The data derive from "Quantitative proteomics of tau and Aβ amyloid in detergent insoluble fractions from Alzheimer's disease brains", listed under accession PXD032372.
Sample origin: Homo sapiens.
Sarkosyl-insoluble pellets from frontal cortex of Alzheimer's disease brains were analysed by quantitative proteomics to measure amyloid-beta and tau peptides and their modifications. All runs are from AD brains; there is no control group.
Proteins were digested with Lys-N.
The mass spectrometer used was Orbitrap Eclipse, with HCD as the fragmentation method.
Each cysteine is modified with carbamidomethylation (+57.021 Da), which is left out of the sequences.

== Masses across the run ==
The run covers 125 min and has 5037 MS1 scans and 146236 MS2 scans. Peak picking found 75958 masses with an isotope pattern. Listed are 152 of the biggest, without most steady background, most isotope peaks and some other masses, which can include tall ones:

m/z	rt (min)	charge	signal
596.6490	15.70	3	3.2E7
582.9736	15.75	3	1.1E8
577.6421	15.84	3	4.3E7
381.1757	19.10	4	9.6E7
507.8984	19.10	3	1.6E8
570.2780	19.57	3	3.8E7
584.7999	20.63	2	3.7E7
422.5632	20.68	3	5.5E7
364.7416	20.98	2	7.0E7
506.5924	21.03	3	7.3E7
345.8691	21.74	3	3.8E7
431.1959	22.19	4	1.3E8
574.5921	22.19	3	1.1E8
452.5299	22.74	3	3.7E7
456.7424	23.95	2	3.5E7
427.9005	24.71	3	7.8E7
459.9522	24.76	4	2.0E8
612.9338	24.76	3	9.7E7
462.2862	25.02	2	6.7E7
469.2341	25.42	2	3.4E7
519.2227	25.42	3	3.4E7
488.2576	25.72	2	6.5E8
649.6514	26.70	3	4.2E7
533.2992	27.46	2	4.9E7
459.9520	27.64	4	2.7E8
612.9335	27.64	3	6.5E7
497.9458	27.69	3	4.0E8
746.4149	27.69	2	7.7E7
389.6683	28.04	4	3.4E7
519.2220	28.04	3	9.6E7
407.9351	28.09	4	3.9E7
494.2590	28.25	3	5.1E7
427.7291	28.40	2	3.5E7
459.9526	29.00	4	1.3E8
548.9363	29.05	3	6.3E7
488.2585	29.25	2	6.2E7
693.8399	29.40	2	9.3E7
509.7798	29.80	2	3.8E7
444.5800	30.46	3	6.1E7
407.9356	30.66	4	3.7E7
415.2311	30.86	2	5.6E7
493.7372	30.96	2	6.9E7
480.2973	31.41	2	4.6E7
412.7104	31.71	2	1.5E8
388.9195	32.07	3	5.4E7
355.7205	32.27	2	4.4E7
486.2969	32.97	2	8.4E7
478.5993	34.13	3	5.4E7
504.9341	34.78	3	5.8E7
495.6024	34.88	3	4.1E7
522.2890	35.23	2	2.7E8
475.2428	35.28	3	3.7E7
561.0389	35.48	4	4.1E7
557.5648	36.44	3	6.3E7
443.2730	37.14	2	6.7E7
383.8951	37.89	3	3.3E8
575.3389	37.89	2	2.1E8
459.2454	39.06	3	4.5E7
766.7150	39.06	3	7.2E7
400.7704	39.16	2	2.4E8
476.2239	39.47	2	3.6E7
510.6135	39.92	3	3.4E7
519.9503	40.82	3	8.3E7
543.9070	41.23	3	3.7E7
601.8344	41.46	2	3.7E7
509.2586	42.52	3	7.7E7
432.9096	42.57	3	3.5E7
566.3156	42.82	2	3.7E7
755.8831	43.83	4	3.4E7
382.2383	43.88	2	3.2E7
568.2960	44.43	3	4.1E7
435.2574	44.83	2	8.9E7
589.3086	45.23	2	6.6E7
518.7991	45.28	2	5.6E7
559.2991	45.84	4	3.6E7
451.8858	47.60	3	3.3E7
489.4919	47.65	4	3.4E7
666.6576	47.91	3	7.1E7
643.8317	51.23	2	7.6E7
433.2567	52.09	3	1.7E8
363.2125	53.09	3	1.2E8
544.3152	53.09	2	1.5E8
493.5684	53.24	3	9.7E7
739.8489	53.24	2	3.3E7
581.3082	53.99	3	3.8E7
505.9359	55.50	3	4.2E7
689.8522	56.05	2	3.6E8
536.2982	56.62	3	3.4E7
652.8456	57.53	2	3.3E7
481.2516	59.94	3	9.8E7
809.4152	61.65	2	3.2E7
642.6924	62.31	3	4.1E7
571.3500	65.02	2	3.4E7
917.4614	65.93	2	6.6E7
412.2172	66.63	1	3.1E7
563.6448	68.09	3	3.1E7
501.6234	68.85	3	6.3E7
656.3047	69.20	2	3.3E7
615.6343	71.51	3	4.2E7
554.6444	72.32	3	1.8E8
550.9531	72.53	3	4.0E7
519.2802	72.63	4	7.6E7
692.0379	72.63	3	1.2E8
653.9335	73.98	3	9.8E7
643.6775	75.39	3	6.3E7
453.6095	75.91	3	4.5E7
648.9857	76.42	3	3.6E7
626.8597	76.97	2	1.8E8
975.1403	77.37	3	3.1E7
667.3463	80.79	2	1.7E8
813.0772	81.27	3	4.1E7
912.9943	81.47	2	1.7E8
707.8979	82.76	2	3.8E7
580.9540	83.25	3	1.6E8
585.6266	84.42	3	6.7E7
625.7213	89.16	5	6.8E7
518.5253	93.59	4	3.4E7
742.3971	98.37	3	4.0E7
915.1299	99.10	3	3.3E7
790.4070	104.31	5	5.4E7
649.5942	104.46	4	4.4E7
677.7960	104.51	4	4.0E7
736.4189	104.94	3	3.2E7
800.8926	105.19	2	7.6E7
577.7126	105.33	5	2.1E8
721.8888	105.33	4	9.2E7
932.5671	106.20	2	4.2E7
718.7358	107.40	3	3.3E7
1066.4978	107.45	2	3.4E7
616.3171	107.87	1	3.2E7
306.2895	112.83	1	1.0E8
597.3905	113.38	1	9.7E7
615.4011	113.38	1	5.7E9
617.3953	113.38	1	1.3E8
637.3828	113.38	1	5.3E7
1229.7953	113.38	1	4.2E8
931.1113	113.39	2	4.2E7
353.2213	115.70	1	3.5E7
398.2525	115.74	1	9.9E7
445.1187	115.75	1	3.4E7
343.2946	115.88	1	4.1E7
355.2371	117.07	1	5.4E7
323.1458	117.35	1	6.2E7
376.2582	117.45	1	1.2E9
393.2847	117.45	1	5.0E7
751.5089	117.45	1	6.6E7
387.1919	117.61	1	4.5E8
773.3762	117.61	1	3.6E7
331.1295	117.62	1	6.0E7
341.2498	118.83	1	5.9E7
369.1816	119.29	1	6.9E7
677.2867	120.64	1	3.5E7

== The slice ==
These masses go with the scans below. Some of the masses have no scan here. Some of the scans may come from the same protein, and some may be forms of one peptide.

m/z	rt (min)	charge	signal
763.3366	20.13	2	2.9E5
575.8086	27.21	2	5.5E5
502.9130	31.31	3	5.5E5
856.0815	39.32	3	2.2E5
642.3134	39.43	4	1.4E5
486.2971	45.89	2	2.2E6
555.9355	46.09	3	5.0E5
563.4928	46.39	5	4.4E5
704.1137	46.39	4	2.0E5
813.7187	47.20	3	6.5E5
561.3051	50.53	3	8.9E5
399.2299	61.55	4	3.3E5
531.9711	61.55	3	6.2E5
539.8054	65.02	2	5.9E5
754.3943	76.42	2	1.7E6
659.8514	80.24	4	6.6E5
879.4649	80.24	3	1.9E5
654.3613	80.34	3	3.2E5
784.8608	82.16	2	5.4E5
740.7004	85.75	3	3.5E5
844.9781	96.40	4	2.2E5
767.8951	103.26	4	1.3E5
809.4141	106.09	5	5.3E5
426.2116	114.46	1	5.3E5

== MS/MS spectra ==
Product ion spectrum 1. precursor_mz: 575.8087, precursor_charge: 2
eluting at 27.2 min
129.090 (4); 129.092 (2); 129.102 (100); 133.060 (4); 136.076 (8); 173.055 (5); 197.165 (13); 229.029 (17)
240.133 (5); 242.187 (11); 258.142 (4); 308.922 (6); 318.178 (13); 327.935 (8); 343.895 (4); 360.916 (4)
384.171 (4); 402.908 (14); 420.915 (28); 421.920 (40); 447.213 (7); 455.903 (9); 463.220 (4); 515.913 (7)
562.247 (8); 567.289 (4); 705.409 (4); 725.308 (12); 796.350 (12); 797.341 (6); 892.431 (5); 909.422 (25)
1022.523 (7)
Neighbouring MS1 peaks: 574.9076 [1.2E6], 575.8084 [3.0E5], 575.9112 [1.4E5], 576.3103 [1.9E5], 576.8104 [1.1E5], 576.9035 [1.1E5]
Proposed sequence: KILAYDEKGN
Posterior probability: 99%
Protein: A-type potassium channel modulatory protein DPP6 (DPP6, P42658)
Annotation: 909.42 -> y8, 318.18 -> y3, 796.35 -> y7, 725.31 -> y6, 242.19 -> b2, 562.25 -> y5, 136.08 -> immonium Y, 447.21 -> y4, 1022.52 -> y9, 173.06 -> y2-NH3, 463.22 -> LAYD internal, 133.06 -> y1, 567.29 -> p-NH3^2+

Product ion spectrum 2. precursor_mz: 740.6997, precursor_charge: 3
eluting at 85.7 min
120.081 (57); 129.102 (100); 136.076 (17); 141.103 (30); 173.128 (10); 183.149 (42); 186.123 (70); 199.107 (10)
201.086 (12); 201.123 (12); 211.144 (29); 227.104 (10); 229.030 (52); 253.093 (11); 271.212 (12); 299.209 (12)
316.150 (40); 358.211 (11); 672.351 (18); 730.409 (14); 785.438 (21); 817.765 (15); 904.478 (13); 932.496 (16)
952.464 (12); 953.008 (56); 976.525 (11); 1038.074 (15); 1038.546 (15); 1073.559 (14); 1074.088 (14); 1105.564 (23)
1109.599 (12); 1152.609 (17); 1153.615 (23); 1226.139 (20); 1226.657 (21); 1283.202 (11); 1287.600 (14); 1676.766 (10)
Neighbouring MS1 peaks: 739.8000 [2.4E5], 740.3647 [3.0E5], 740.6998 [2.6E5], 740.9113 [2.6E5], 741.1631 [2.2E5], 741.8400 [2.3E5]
Proposed sequence: KVTVEDLFSEDFKIHDPEA with an M+1 precursor
Posterior probability: 60%
Protein: A-type potassium channel modulatory protein DPP6 (DPP6, P42658), if the peptide is right
Annotation: 120.08 -> immonium F, 316.15 -> y3, 211.14 -> b2-NH3, 785.44 -> b7, 672.35 -> b6, 932.50 -> b8, 1287.60 -> y11, 952.46 -> b16^2+, 201.09 -> y2-H2O

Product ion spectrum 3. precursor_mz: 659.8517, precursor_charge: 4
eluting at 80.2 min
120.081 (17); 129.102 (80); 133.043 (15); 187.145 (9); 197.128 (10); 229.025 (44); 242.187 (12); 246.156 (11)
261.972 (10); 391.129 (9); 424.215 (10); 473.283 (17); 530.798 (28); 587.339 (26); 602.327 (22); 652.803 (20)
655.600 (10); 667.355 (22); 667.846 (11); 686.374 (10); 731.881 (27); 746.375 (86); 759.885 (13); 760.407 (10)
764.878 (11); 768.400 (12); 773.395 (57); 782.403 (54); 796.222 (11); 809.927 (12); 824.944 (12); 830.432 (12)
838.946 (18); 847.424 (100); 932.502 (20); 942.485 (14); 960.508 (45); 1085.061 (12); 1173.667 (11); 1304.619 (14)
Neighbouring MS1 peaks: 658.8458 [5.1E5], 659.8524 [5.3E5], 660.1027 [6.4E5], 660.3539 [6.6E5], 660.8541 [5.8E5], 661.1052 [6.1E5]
Proposed sequence: KIPQSHIQQICETILTSGENLAR
Posterior probability: 99%
Protein: Glutathione S-transferase LANCL1 (LANCL1, O43813)
Annotation: 847.42 -> y8, 746.38 -> y7, 773.40 -> b13-H2O^2+, 782.40 -> b13^2+, 960.51 -> y9, 530.80 -> b9^2+, 731.88 -> b12^2+, 587.34 -> b10^2+, 602.33 -> y5, 667.36 -> b11^2+, 838.95 -> b14^2+, 473.28 -> y4, 133.04 -> immonium C(cam), 942.49 -> y9-H2O, 242.19 -> b2, 830.43 -> b14-NH3^2+, 1173.67 -> b10, 246.16 -> y2, 655.60 -> p-NH3^4+, 424.22 -> y8^2+, 391.13 -> CET internal

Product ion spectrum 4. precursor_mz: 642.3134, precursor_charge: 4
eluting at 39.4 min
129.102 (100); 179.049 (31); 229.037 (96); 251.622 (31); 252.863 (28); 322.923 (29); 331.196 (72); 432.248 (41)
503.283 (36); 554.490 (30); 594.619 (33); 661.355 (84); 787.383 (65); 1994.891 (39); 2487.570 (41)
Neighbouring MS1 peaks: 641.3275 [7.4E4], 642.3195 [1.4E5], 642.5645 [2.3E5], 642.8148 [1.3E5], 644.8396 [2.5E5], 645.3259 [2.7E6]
Proposed sequence: KLEAIEDDSVKETDSSSASAATPSK
Posterior probability: 60%
Protein: Ubiquitin carboxyl-terminal hydrolase 14 (USP14, P54578), if the peptide is right
Annotation: 129.10 -> y1-H2O, 661.36 -> y7, 331.20 -> y3, 787.38 -> b14^2+, 432.25 -> y4, 1994.89 -> y20-NH3, 503.28 -> y5

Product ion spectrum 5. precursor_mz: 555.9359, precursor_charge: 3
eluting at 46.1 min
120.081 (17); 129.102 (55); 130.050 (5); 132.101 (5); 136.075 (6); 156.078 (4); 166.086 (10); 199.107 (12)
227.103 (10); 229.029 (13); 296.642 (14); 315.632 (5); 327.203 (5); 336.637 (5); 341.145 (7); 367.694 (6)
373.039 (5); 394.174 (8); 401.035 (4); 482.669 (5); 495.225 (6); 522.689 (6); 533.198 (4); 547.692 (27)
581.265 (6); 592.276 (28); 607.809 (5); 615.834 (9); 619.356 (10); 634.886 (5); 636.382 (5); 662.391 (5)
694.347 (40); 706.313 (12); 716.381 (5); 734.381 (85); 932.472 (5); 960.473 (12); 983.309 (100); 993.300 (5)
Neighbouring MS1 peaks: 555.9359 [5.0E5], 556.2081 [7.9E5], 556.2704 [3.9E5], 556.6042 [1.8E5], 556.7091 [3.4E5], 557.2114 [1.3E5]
Proposed sequence: VRYSLDPENPTKSC
Posterior probability: 90%
Protein: Large ribosomal subunit protein uL22 (RPL17, P18621)
Annotation: 734.38 -> b6, 592.28 -> y5, 120.08 -> b2-NH3^2+, 296.64 -> y5^2+, 706.31 -> y6, 960.47 -> b8, 619.36 -> b5, 394.17 -> y3, 341.15 -> PEN internal, 495.23 -> y4, 136.08 -> immonium Y, 367.69 -> b6^2+, 327.20 -> PTK internal, 716.38 -> b6-H2O

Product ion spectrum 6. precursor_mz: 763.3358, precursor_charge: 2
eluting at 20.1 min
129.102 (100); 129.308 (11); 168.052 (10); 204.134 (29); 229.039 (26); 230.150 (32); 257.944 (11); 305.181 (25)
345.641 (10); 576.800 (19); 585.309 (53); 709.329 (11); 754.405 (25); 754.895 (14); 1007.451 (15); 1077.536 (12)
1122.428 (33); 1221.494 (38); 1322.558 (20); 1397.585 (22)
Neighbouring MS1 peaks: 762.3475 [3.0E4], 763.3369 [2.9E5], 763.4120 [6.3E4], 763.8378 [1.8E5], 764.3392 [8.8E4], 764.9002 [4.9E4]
Proposed sequence: KCTESEEEEVTKG
Posterior probability: 90%
Protein: Ubiquitin carboxyl-terminal hydrolase 14 (USP14, P54578)
Annotation: 1221.49 -> b10, 1122.43 -> b9, 204.13 -> y2, 305.18 -> y3, 1397.59 -> y12, 1322.56 -> b11, 1007.45 -> y9

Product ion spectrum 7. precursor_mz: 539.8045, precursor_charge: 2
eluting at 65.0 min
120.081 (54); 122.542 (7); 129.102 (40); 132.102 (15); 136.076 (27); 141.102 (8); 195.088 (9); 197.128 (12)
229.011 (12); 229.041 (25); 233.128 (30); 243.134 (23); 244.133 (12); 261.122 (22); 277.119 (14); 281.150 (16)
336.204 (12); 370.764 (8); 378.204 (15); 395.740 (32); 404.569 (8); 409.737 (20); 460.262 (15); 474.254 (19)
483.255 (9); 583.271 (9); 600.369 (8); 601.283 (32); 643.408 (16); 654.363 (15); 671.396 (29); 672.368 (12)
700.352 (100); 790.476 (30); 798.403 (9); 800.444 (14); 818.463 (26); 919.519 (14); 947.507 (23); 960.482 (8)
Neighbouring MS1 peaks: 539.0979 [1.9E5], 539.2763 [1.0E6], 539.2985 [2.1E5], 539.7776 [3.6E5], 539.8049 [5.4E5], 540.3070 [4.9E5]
Proposed sequence: KARFPAFEL
Posterior probability: 75%
Protein: Glutathione S-transferase LANCL1 (LANCL1, O43813), if the peptide is right
Annotation: 120.08 -> immonium F, 790.48 -> a7, 671.40 -> b6, 818.46 -> b7, 243.13 -> y2-H2O, 947.51 -> b8, 409.74 -> b7^2+, 474.25 -> b8^2+, 654.36 -> b6-NH3, 132.10 -> y1, 919.52 -> a8, 800.44 -> b7-H2O, 336.20 -> b6^2+, 600.37 -> b5

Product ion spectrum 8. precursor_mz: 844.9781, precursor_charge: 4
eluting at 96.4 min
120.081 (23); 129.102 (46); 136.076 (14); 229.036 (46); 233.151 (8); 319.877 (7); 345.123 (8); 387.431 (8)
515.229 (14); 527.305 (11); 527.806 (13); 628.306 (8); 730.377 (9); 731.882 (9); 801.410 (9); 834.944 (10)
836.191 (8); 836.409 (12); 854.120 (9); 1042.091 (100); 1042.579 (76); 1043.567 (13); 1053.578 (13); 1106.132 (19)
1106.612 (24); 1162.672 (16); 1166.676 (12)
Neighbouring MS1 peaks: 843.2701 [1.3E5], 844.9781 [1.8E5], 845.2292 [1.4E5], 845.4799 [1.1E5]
Proposed sequence: KLKPEDITQIQPQQLVLRLRSGEPQTFTL
Posterior probability: 60%
Protein: Integrin beta-1 (ITGB1, P05556), if the peptide is right
Annotation: 1042.09 -> y18^2+, 120.08 -> immonium F, 1106.13 -> y19^2+, 1162.67 -> y20^2+, 1053.58 -> b9, 527.81 -> b9^2+ M+1, 1166.68 -> b10, 527.31 -> b9^2+, 233.15 -> y2

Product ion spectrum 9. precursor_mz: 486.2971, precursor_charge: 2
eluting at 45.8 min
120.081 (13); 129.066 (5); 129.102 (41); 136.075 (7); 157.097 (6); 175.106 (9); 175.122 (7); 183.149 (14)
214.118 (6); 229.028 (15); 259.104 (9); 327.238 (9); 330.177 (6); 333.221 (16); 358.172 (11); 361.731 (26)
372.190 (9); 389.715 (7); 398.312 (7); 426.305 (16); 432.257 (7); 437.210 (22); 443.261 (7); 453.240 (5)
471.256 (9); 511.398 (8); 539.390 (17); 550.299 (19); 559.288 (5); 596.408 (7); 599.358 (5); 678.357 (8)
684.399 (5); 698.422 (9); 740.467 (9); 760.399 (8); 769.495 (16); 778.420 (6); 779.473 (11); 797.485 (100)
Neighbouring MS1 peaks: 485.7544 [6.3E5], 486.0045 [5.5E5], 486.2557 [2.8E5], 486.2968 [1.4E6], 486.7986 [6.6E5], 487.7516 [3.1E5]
Proposed sequence: KVVVLGSGGVG
Posterior probability: 99%
Protein: Ras-related protein Rap-2a (RAP2A, P10114) (or a close relative)
Annotation: 797.49 -> b9, 361.73 -> b8-H2O^2+, 539.39 -> b5, 426.31 -> b4, 333.22 -> b7-H2O^2+, 769.50 -> a9, 358.17 -> y5-H2O, 779.47 -> b9-H2O, 175.11 -> y2, 259.10 -> GSGG internal, 740.47 -> b8, 327.24 -> b3, 511.40 -> a5, 596.41 -> b6, 398.31 -> a4, 157.10 -> y2-H2O, 214.12 -> y3-H2O
Probable co-eluting peptide: KAFRSSTIQDQQLFDR, charge 4, m/z 485.76; its peaks: 437.21 -> y3, 550.30 -> y4, 678.36 -> y5, 778.42 -> b7

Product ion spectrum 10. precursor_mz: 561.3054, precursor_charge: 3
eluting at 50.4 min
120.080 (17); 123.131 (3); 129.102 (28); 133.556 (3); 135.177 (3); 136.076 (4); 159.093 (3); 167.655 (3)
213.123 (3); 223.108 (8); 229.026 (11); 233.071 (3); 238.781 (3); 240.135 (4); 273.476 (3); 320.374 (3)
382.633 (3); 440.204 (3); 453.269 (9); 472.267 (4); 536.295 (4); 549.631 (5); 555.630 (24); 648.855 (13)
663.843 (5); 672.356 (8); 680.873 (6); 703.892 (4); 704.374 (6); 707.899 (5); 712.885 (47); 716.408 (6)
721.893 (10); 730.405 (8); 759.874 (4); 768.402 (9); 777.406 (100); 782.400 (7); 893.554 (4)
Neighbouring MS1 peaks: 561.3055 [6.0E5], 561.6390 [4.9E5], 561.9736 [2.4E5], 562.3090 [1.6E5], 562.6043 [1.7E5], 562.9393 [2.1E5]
Proposed sequence: KEQYIDRTRVAVFG
Posterior probability: 90%
Protein: A-type potassium channel modulatory protein DPP6 (DPP6, P42658)
Annotation: 777.41 -> y13^2+, 712.89 -> y12^2+, 555.63 -> p-NH3^3+, 120.08 -> immonium F, 648.86 -> y11^2+, 721.89 -> b12-NH3^2+, 768.40 -> y13-H2O^2+, 453.27 -> y8^2+, 672.36 -> b11-NH3^2+, 730.41 -> b12^2+, 223.11 -> y2, 704.37 -> y12-NH3^2+, 680.87 -> b11^2+, 240.14 -> b2-H2O, 136.08 -> immonium Y

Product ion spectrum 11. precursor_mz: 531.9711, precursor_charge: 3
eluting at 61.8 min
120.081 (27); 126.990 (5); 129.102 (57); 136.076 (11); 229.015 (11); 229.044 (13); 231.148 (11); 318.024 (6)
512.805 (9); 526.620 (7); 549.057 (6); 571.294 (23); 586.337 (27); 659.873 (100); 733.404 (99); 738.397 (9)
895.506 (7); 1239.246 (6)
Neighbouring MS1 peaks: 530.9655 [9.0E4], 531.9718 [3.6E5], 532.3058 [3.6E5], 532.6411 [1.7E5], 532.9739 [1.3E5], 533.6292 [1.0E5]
Proposed sequence: KFFFIRAIPQGGRG
Posterior probability: 90%
Protein: A-type potassium channel modulatory protein DPP6 (DPP6, P42658)
Annotation: 659.87 -> y12^2+, 733.40 -> y13^2+, 586.34 -> y11^2+, 120.08 -> immonium F, 571.29 -> y6, 512.81 -> y10^2+

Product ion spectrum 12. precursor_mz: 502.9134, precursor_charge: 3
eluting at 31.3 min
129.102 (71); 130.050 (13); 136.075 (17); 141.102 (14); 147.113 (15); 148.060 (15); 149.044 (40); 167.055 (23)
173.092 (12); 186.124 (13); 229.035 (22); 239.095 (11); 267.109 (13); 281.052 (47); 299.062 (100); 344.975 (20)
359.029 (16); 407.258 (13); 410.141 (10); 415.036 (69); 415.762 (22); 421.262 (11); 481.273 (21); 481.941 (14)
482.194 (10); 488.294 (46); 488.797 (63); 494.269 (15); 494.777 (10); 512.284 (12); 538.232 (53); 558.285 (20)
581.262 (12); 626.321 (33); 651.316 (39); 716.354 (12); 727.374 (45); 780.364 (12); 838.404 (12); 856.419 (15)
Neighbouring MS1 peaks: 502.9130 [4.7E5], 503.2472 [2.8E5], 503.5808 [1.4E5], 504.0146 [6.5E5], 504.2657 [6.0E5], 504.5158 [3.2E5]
Proposed sequence: KM[+15.9949]FDLETNEHVK
Posterior probability: 99%
Protein: A-type potassium channel modulatory protein DPP6 (DPP6, P42658)
Annotation: 129.10 -> y1-H2O, 538.23 -> b4, 727.37 -> y6, 651.32 -> b5, 626.32 -> y5, 147.11 -> y1, 856.42 -> y7, 494.27 -> y4-H2O, 512.28 -> y4, 780.36 -> b6, 838.40 -> y7-H2O, 410.14 -> M[+15.9949]FD internal

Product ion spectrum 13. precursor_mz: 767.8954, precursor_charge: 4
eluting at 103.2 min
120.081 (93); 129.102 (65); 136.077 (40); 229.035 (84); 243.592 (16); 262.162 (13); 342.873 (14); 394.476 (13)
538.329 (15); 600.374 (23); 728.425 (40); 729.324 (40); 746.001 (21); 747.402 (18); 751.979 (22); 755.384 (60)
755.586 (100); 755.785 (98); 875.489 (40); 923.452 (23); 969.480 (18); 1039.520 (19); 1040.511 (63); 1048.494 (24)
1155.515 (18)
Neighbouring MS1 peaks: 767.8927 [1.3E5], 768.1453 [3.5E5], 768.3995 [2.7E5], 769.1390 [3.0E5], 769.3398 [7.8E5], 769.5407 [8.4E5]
Proposed sequence: KSALTVQFVTGTFIEKYDPTIEDFYR
Posterior probability: 60%
Protein: Ras-related protein Rap-2a (RAP2A, P10114) (or a close relative), if the peptide is right
Annotation: 120.08 -> immonium F, 1040.51 -> y8, 136.08 -> immonium Y, 875.49 -> b8, 728.43 -> b7, 729.32 -> y5, 600.37 -> b6, 1155.52 -> y9

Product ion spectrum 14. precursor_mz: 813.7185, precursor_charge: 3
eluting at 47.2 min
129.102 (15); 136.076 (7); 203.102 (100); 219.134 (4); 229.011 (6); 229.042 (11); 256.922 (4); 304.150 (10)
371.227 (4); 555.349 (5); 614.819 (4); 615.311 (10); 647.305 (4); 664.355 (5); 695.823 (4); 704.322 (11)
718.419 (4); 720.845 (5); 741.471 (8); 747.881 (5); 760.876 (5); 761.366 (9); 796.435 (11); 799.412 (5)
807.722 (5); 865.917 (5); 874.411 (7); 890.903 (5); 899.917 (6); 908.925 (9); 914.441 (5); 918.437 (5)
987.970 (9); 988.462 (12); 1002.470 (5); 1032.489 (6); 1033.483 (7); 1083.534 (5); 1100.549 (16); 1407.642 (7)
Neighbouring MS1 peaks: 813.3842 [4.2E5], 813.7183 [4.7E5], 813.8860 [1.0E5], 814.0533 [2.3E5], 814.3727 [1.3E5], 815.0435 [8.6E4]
Proposed sequence: KLEAIEDDSVKETDSSSASAATPS with an M+1 precursor
Posterior probability: 90%
Protein: Ubiquitin carboxyl-terminal hydrolase 14 (USP14, P54578)
Annotation: 203.10 -> y2, 1100.55 -> b10, 988.46 -> b19-NH3^2+, 304.15 -> y3, 987.97 -> b19-H2O^2+, 908.93 -> b17-H2O^2+, 874.41 -> b16^2+, 1032.49 -> b20^2+, 555.35 -> b5, 1083.53 -> b10-NH3, 799.41 -> b7, 914.44 -> b8, 371.23 -> b3, 614.82 -> b11^2+

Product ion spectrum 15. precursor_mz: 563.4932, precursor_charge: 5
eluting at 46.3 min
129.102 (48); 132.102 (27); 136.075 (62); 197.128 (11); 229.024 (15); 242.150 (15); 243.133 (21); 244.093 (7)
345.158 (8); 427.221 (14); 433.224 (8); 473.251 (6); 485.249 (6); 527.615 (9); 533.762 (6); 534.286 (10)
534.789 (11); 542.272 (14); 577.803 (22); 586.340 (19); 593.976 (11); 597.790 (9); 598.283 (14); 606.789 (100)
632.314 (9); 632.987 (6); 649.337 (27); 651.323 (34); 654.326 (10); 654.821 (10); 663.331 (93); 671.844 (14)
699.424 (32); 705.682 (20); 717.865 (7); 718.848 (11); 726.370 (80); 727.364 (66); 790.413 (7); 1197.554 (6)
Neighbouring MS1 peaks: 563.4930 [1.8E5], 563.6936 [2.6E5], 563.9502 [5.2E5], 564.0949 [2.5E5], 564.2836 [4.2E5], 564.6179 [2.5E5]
Proposed sequence: KLCALLYGDAEKPAESGGSQPPRAAAR
Posterior probability: 90%
Protein: Glutamate decarboxylase 2 (GAD2, Q05329)
Annotation: 726.37 -> y15^2+, 136.08 -> immonium Y, 651.32 -> y20^3+, 699.42 -> b6, 577.80 -> y12^2+, 705.68 -> y21^3+, 586.34 -> b5, 534.79 -> y11^2+ M+1, 593.98 -> y18^3+, 534.29 -> y11^2+, 632.31 -> y19^3+, 345.16 -> LCA internal, 244.09 -> GDA internal, 790.41 -> y16^2+, 717.87 -> y15-NH3^2+, 473.25 -> b4

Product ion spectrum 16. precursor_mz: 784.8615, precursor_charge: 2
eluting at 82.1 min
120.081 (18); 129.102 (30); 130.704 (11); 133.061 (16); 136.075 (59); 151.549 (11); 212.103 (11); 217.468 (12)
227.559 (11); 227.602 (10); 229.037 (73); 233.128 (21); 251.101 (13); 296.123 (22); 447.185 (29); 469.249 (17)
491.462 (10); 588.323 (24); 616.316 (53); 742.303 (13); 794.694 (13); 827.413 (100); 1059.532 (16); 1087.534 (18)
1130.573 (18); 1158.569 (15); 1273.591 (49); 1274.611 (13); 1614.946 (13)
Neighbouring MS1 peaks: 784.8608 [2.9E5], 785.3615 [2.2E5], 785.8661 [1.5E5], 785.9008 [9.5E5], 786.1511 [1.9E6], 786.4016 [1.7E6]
Proposed sequence: [+42.0106]-AQRAFPNPYADYN
Posterior probability: 99%
Protein: Glutathione S-transferase LANCL1 (LANCL1, O43813)
Annotation: 827.41 -> b7, 136.08 -> immonium Y, 616.32 -> b5, 1273.59 -> b11, 447.19 -> PYAD internal, 588.32 -> a5, 296.12 -> y2, 1130.57 -> a10, 120.08 -> immonium F, 1087.53 -> b9, 469.25 -> b4, 1059.53 -> a9, 133.06 -> y1, 1158.57 -> b10, 742.30 -> y6, 212.10 -> PN internal

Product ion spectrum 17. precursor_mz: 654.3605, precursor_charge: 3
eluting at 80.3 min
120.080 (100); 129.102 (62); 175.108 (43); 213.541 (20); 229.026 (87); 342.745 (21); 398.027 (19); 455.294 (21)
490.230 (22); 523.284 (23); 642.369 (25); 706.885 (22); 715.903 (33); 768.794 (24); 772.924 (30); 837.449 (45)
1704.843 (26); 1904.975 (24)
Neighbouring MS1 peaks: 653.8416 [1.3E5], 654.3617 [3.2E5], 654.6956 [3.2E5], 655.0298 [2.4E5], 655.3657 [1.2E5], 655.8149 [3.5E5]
Proposed sequence: KNVLSLTNKGEVFNELVG
Posterior probability: 90%
Protein: Integrin beta-1 (ITGB1, P05556)
Annotation: 120.08 -> immonium F, 837.45 -> b15^2+, 175.11 -> y2, 715.90 -> b13^2+, 772.92 -> b14^2+, 642.37 -> b12^2+, 490.23 -> EVFN internal, 455.29 -> b4

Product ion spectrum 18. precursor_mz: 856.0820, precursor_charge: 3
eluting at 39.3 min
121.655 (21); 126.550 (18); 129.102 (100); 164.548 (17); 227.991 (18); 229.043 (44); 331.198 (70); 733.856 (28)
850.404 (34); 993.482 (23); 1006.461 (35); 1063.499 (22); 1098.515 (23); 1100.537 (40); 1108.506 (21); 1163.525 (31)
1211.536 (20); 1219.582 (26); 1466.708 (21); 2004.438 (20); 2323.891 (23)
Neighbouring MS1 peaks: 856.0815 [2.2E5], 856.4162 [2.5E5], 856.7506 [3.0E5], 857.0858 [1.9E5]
Proposed sequence: KLEAIEDDSVKETDSSSASAATPSK
Posterior probability: 90%
Protein: Ubiquitin carboxyl-terminal hydrolase 14 (USP14, P54578)
Annotation: 129.10 -> y1-H2O, 331.20 -> y3, 1100.54 -> b10, 1006.46 -> y20^2+, 850.40 -> p-NH3^3+, 733.86 -> y15^2+, 1219.58 -> y24^2+, 993.48 -> y11, 1098.52 -> y22^2+, 1108.51 -> y12, 1466.71 -> y15

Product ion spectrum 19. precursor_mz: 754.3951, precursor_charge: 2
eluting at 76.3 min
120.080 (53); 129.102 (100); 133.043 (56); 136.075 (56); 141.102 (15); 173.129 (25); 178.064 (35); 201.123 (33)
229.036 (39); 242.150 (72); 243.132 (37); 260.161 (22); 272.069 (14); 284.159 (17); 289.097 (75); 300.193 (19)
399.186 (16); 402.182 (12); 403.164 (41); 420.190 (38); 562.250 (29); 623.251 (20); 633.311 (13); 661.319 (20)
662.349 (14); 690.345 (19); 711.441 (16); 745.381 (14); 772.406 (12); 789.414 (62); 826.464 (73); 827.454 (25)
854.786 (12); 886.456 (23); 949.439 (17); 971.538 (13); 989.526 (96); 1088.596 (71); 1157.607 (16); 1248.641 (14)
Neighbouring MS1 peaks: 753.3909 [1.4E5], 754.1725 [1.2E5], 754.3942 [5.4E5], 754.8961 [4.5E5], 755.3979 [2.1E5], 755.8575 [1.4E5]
Proposed sequence: SLVKPSVDYVCQL
Posterior probability: 99%
Protein: Glutathione S-transferase LANCL1 (LANCL1, O43813)
Annotation: 989.53 -> b9, 289.10 -> CQ internal, 826.46 -> b8, 242.15 -> y2-H2O, 1088.60 -> b10, 136.08 -> immonium Y, 133.04 -> immonium C(cam), 403.16 -> y3-NH3, 420.19 -> y3, 243.13 -> y2-NH3, 201.12 -> b2, 562.25 -> PSVDY internal, 173.13 -> a2, 260.16 -> y2, 661.32 -> PSVDYV internal, 300.19 -> b3, 284.16 -> PSV internal, 399.19 -> PSVD internal, 711.44 -> b7, 1248.64 -> b11, 745.38 -> p-H2O^2+, 402.18 -> y3-H2O

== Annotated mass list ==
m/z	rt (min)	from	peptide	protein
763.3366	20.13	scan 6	KCTESEEEEVTKG	USP14
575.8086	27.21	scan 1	KILAYDEKGN	DPP6
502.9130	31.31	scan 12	KM[+15.9949]FDLETNEHVK	DPP6
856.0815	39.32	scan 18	KLEAIEDDSVKETDSSSASAATPSK	USP14
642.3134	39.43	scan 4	KLEAIEDDSVKETDSSSASAATPSK (uncertain)	USP14, if the peptide is right
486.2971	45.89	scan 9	KVVVLGSGGVG	RAP2A (or a close relative)
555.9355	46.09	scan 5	VRYSLDPENPTKSC	RPL17
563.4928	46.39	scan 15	KLCALLYGDAEKPAESGGSQPPRAAAR	GAD2
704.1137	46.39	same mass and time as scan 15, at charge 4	KLCALLYGDAEKPAESGGSQPPRAAAR	GAD2
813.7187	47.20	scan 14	KLEAIEDDSVKETDSSSASAATPS with an M+1 precursor	USP14
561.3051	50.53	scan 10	KEQYIDRTRVAVFG	DPP6
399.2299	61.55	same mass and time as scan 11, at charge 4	KFFFIRAIPQGGRG	DPP6
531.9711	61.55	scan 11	KFFFIRAIPQGGRG	DPP6
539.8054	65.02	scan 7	KARFPAFEL (uncertain)	LANCL1, if the peptide is right
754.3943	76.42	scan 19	SLVKPSVDYVCQL	LANCL1
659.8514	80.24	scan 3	KIPQSHIQQICETILTSGENLAR	LANCL1
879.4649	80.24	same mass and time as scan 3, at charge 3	KIPQSHIQQICETILTSGENLAR	LANCL1
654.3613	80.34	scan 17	KNVLSLTNKGEVFNELVG	ITGB1
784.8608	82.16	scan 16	[+42.0106]-AQRAFPNPYADYN	LANCL1
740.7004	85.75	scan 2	KVTVEDLFSEDFKIHDPEA with an M+1 precursor (uncertain)	DPP6, if the peptide is right
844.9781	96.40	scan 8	KLKPEDITQIQPQQLVLRLRSGEPQTFTL (uncertain)	ITGB1, if the peptide is right
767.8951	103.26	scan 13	KSALTVQFVTGTFIEKYDPTIEDFYR (uncertain)	RAP2A (or a close relative), if the peptide is right
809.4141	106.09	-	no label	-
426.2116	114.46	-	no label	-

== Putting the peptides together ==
- Scans 1, 10, 11 and 12: 4 peptides of A-type potassium channel modulatory protein DPP6 (DPP6, P42658). These scans cover residues 445-458, 489-498, 572-583 and 697-710 of its 865 residues. Scan 2 may belong here too.
- Scans 3, 16 and 19: 3 peptides of Glutathione S-transferase LANCL1 (LANCL1, O43813). These scans cover residues 2-14, 173-195 and 242-254 of its 399 residues. Scan 7 may belong here too.
- Scans 6, 14 and 18: 3 peptides of Ubiquitin carboxyl-terminal hydrolase 14 (USP14, P54578). These scans cover residues 214-238 and 256-268 of its 494 residues. Scan 4 may belong here too.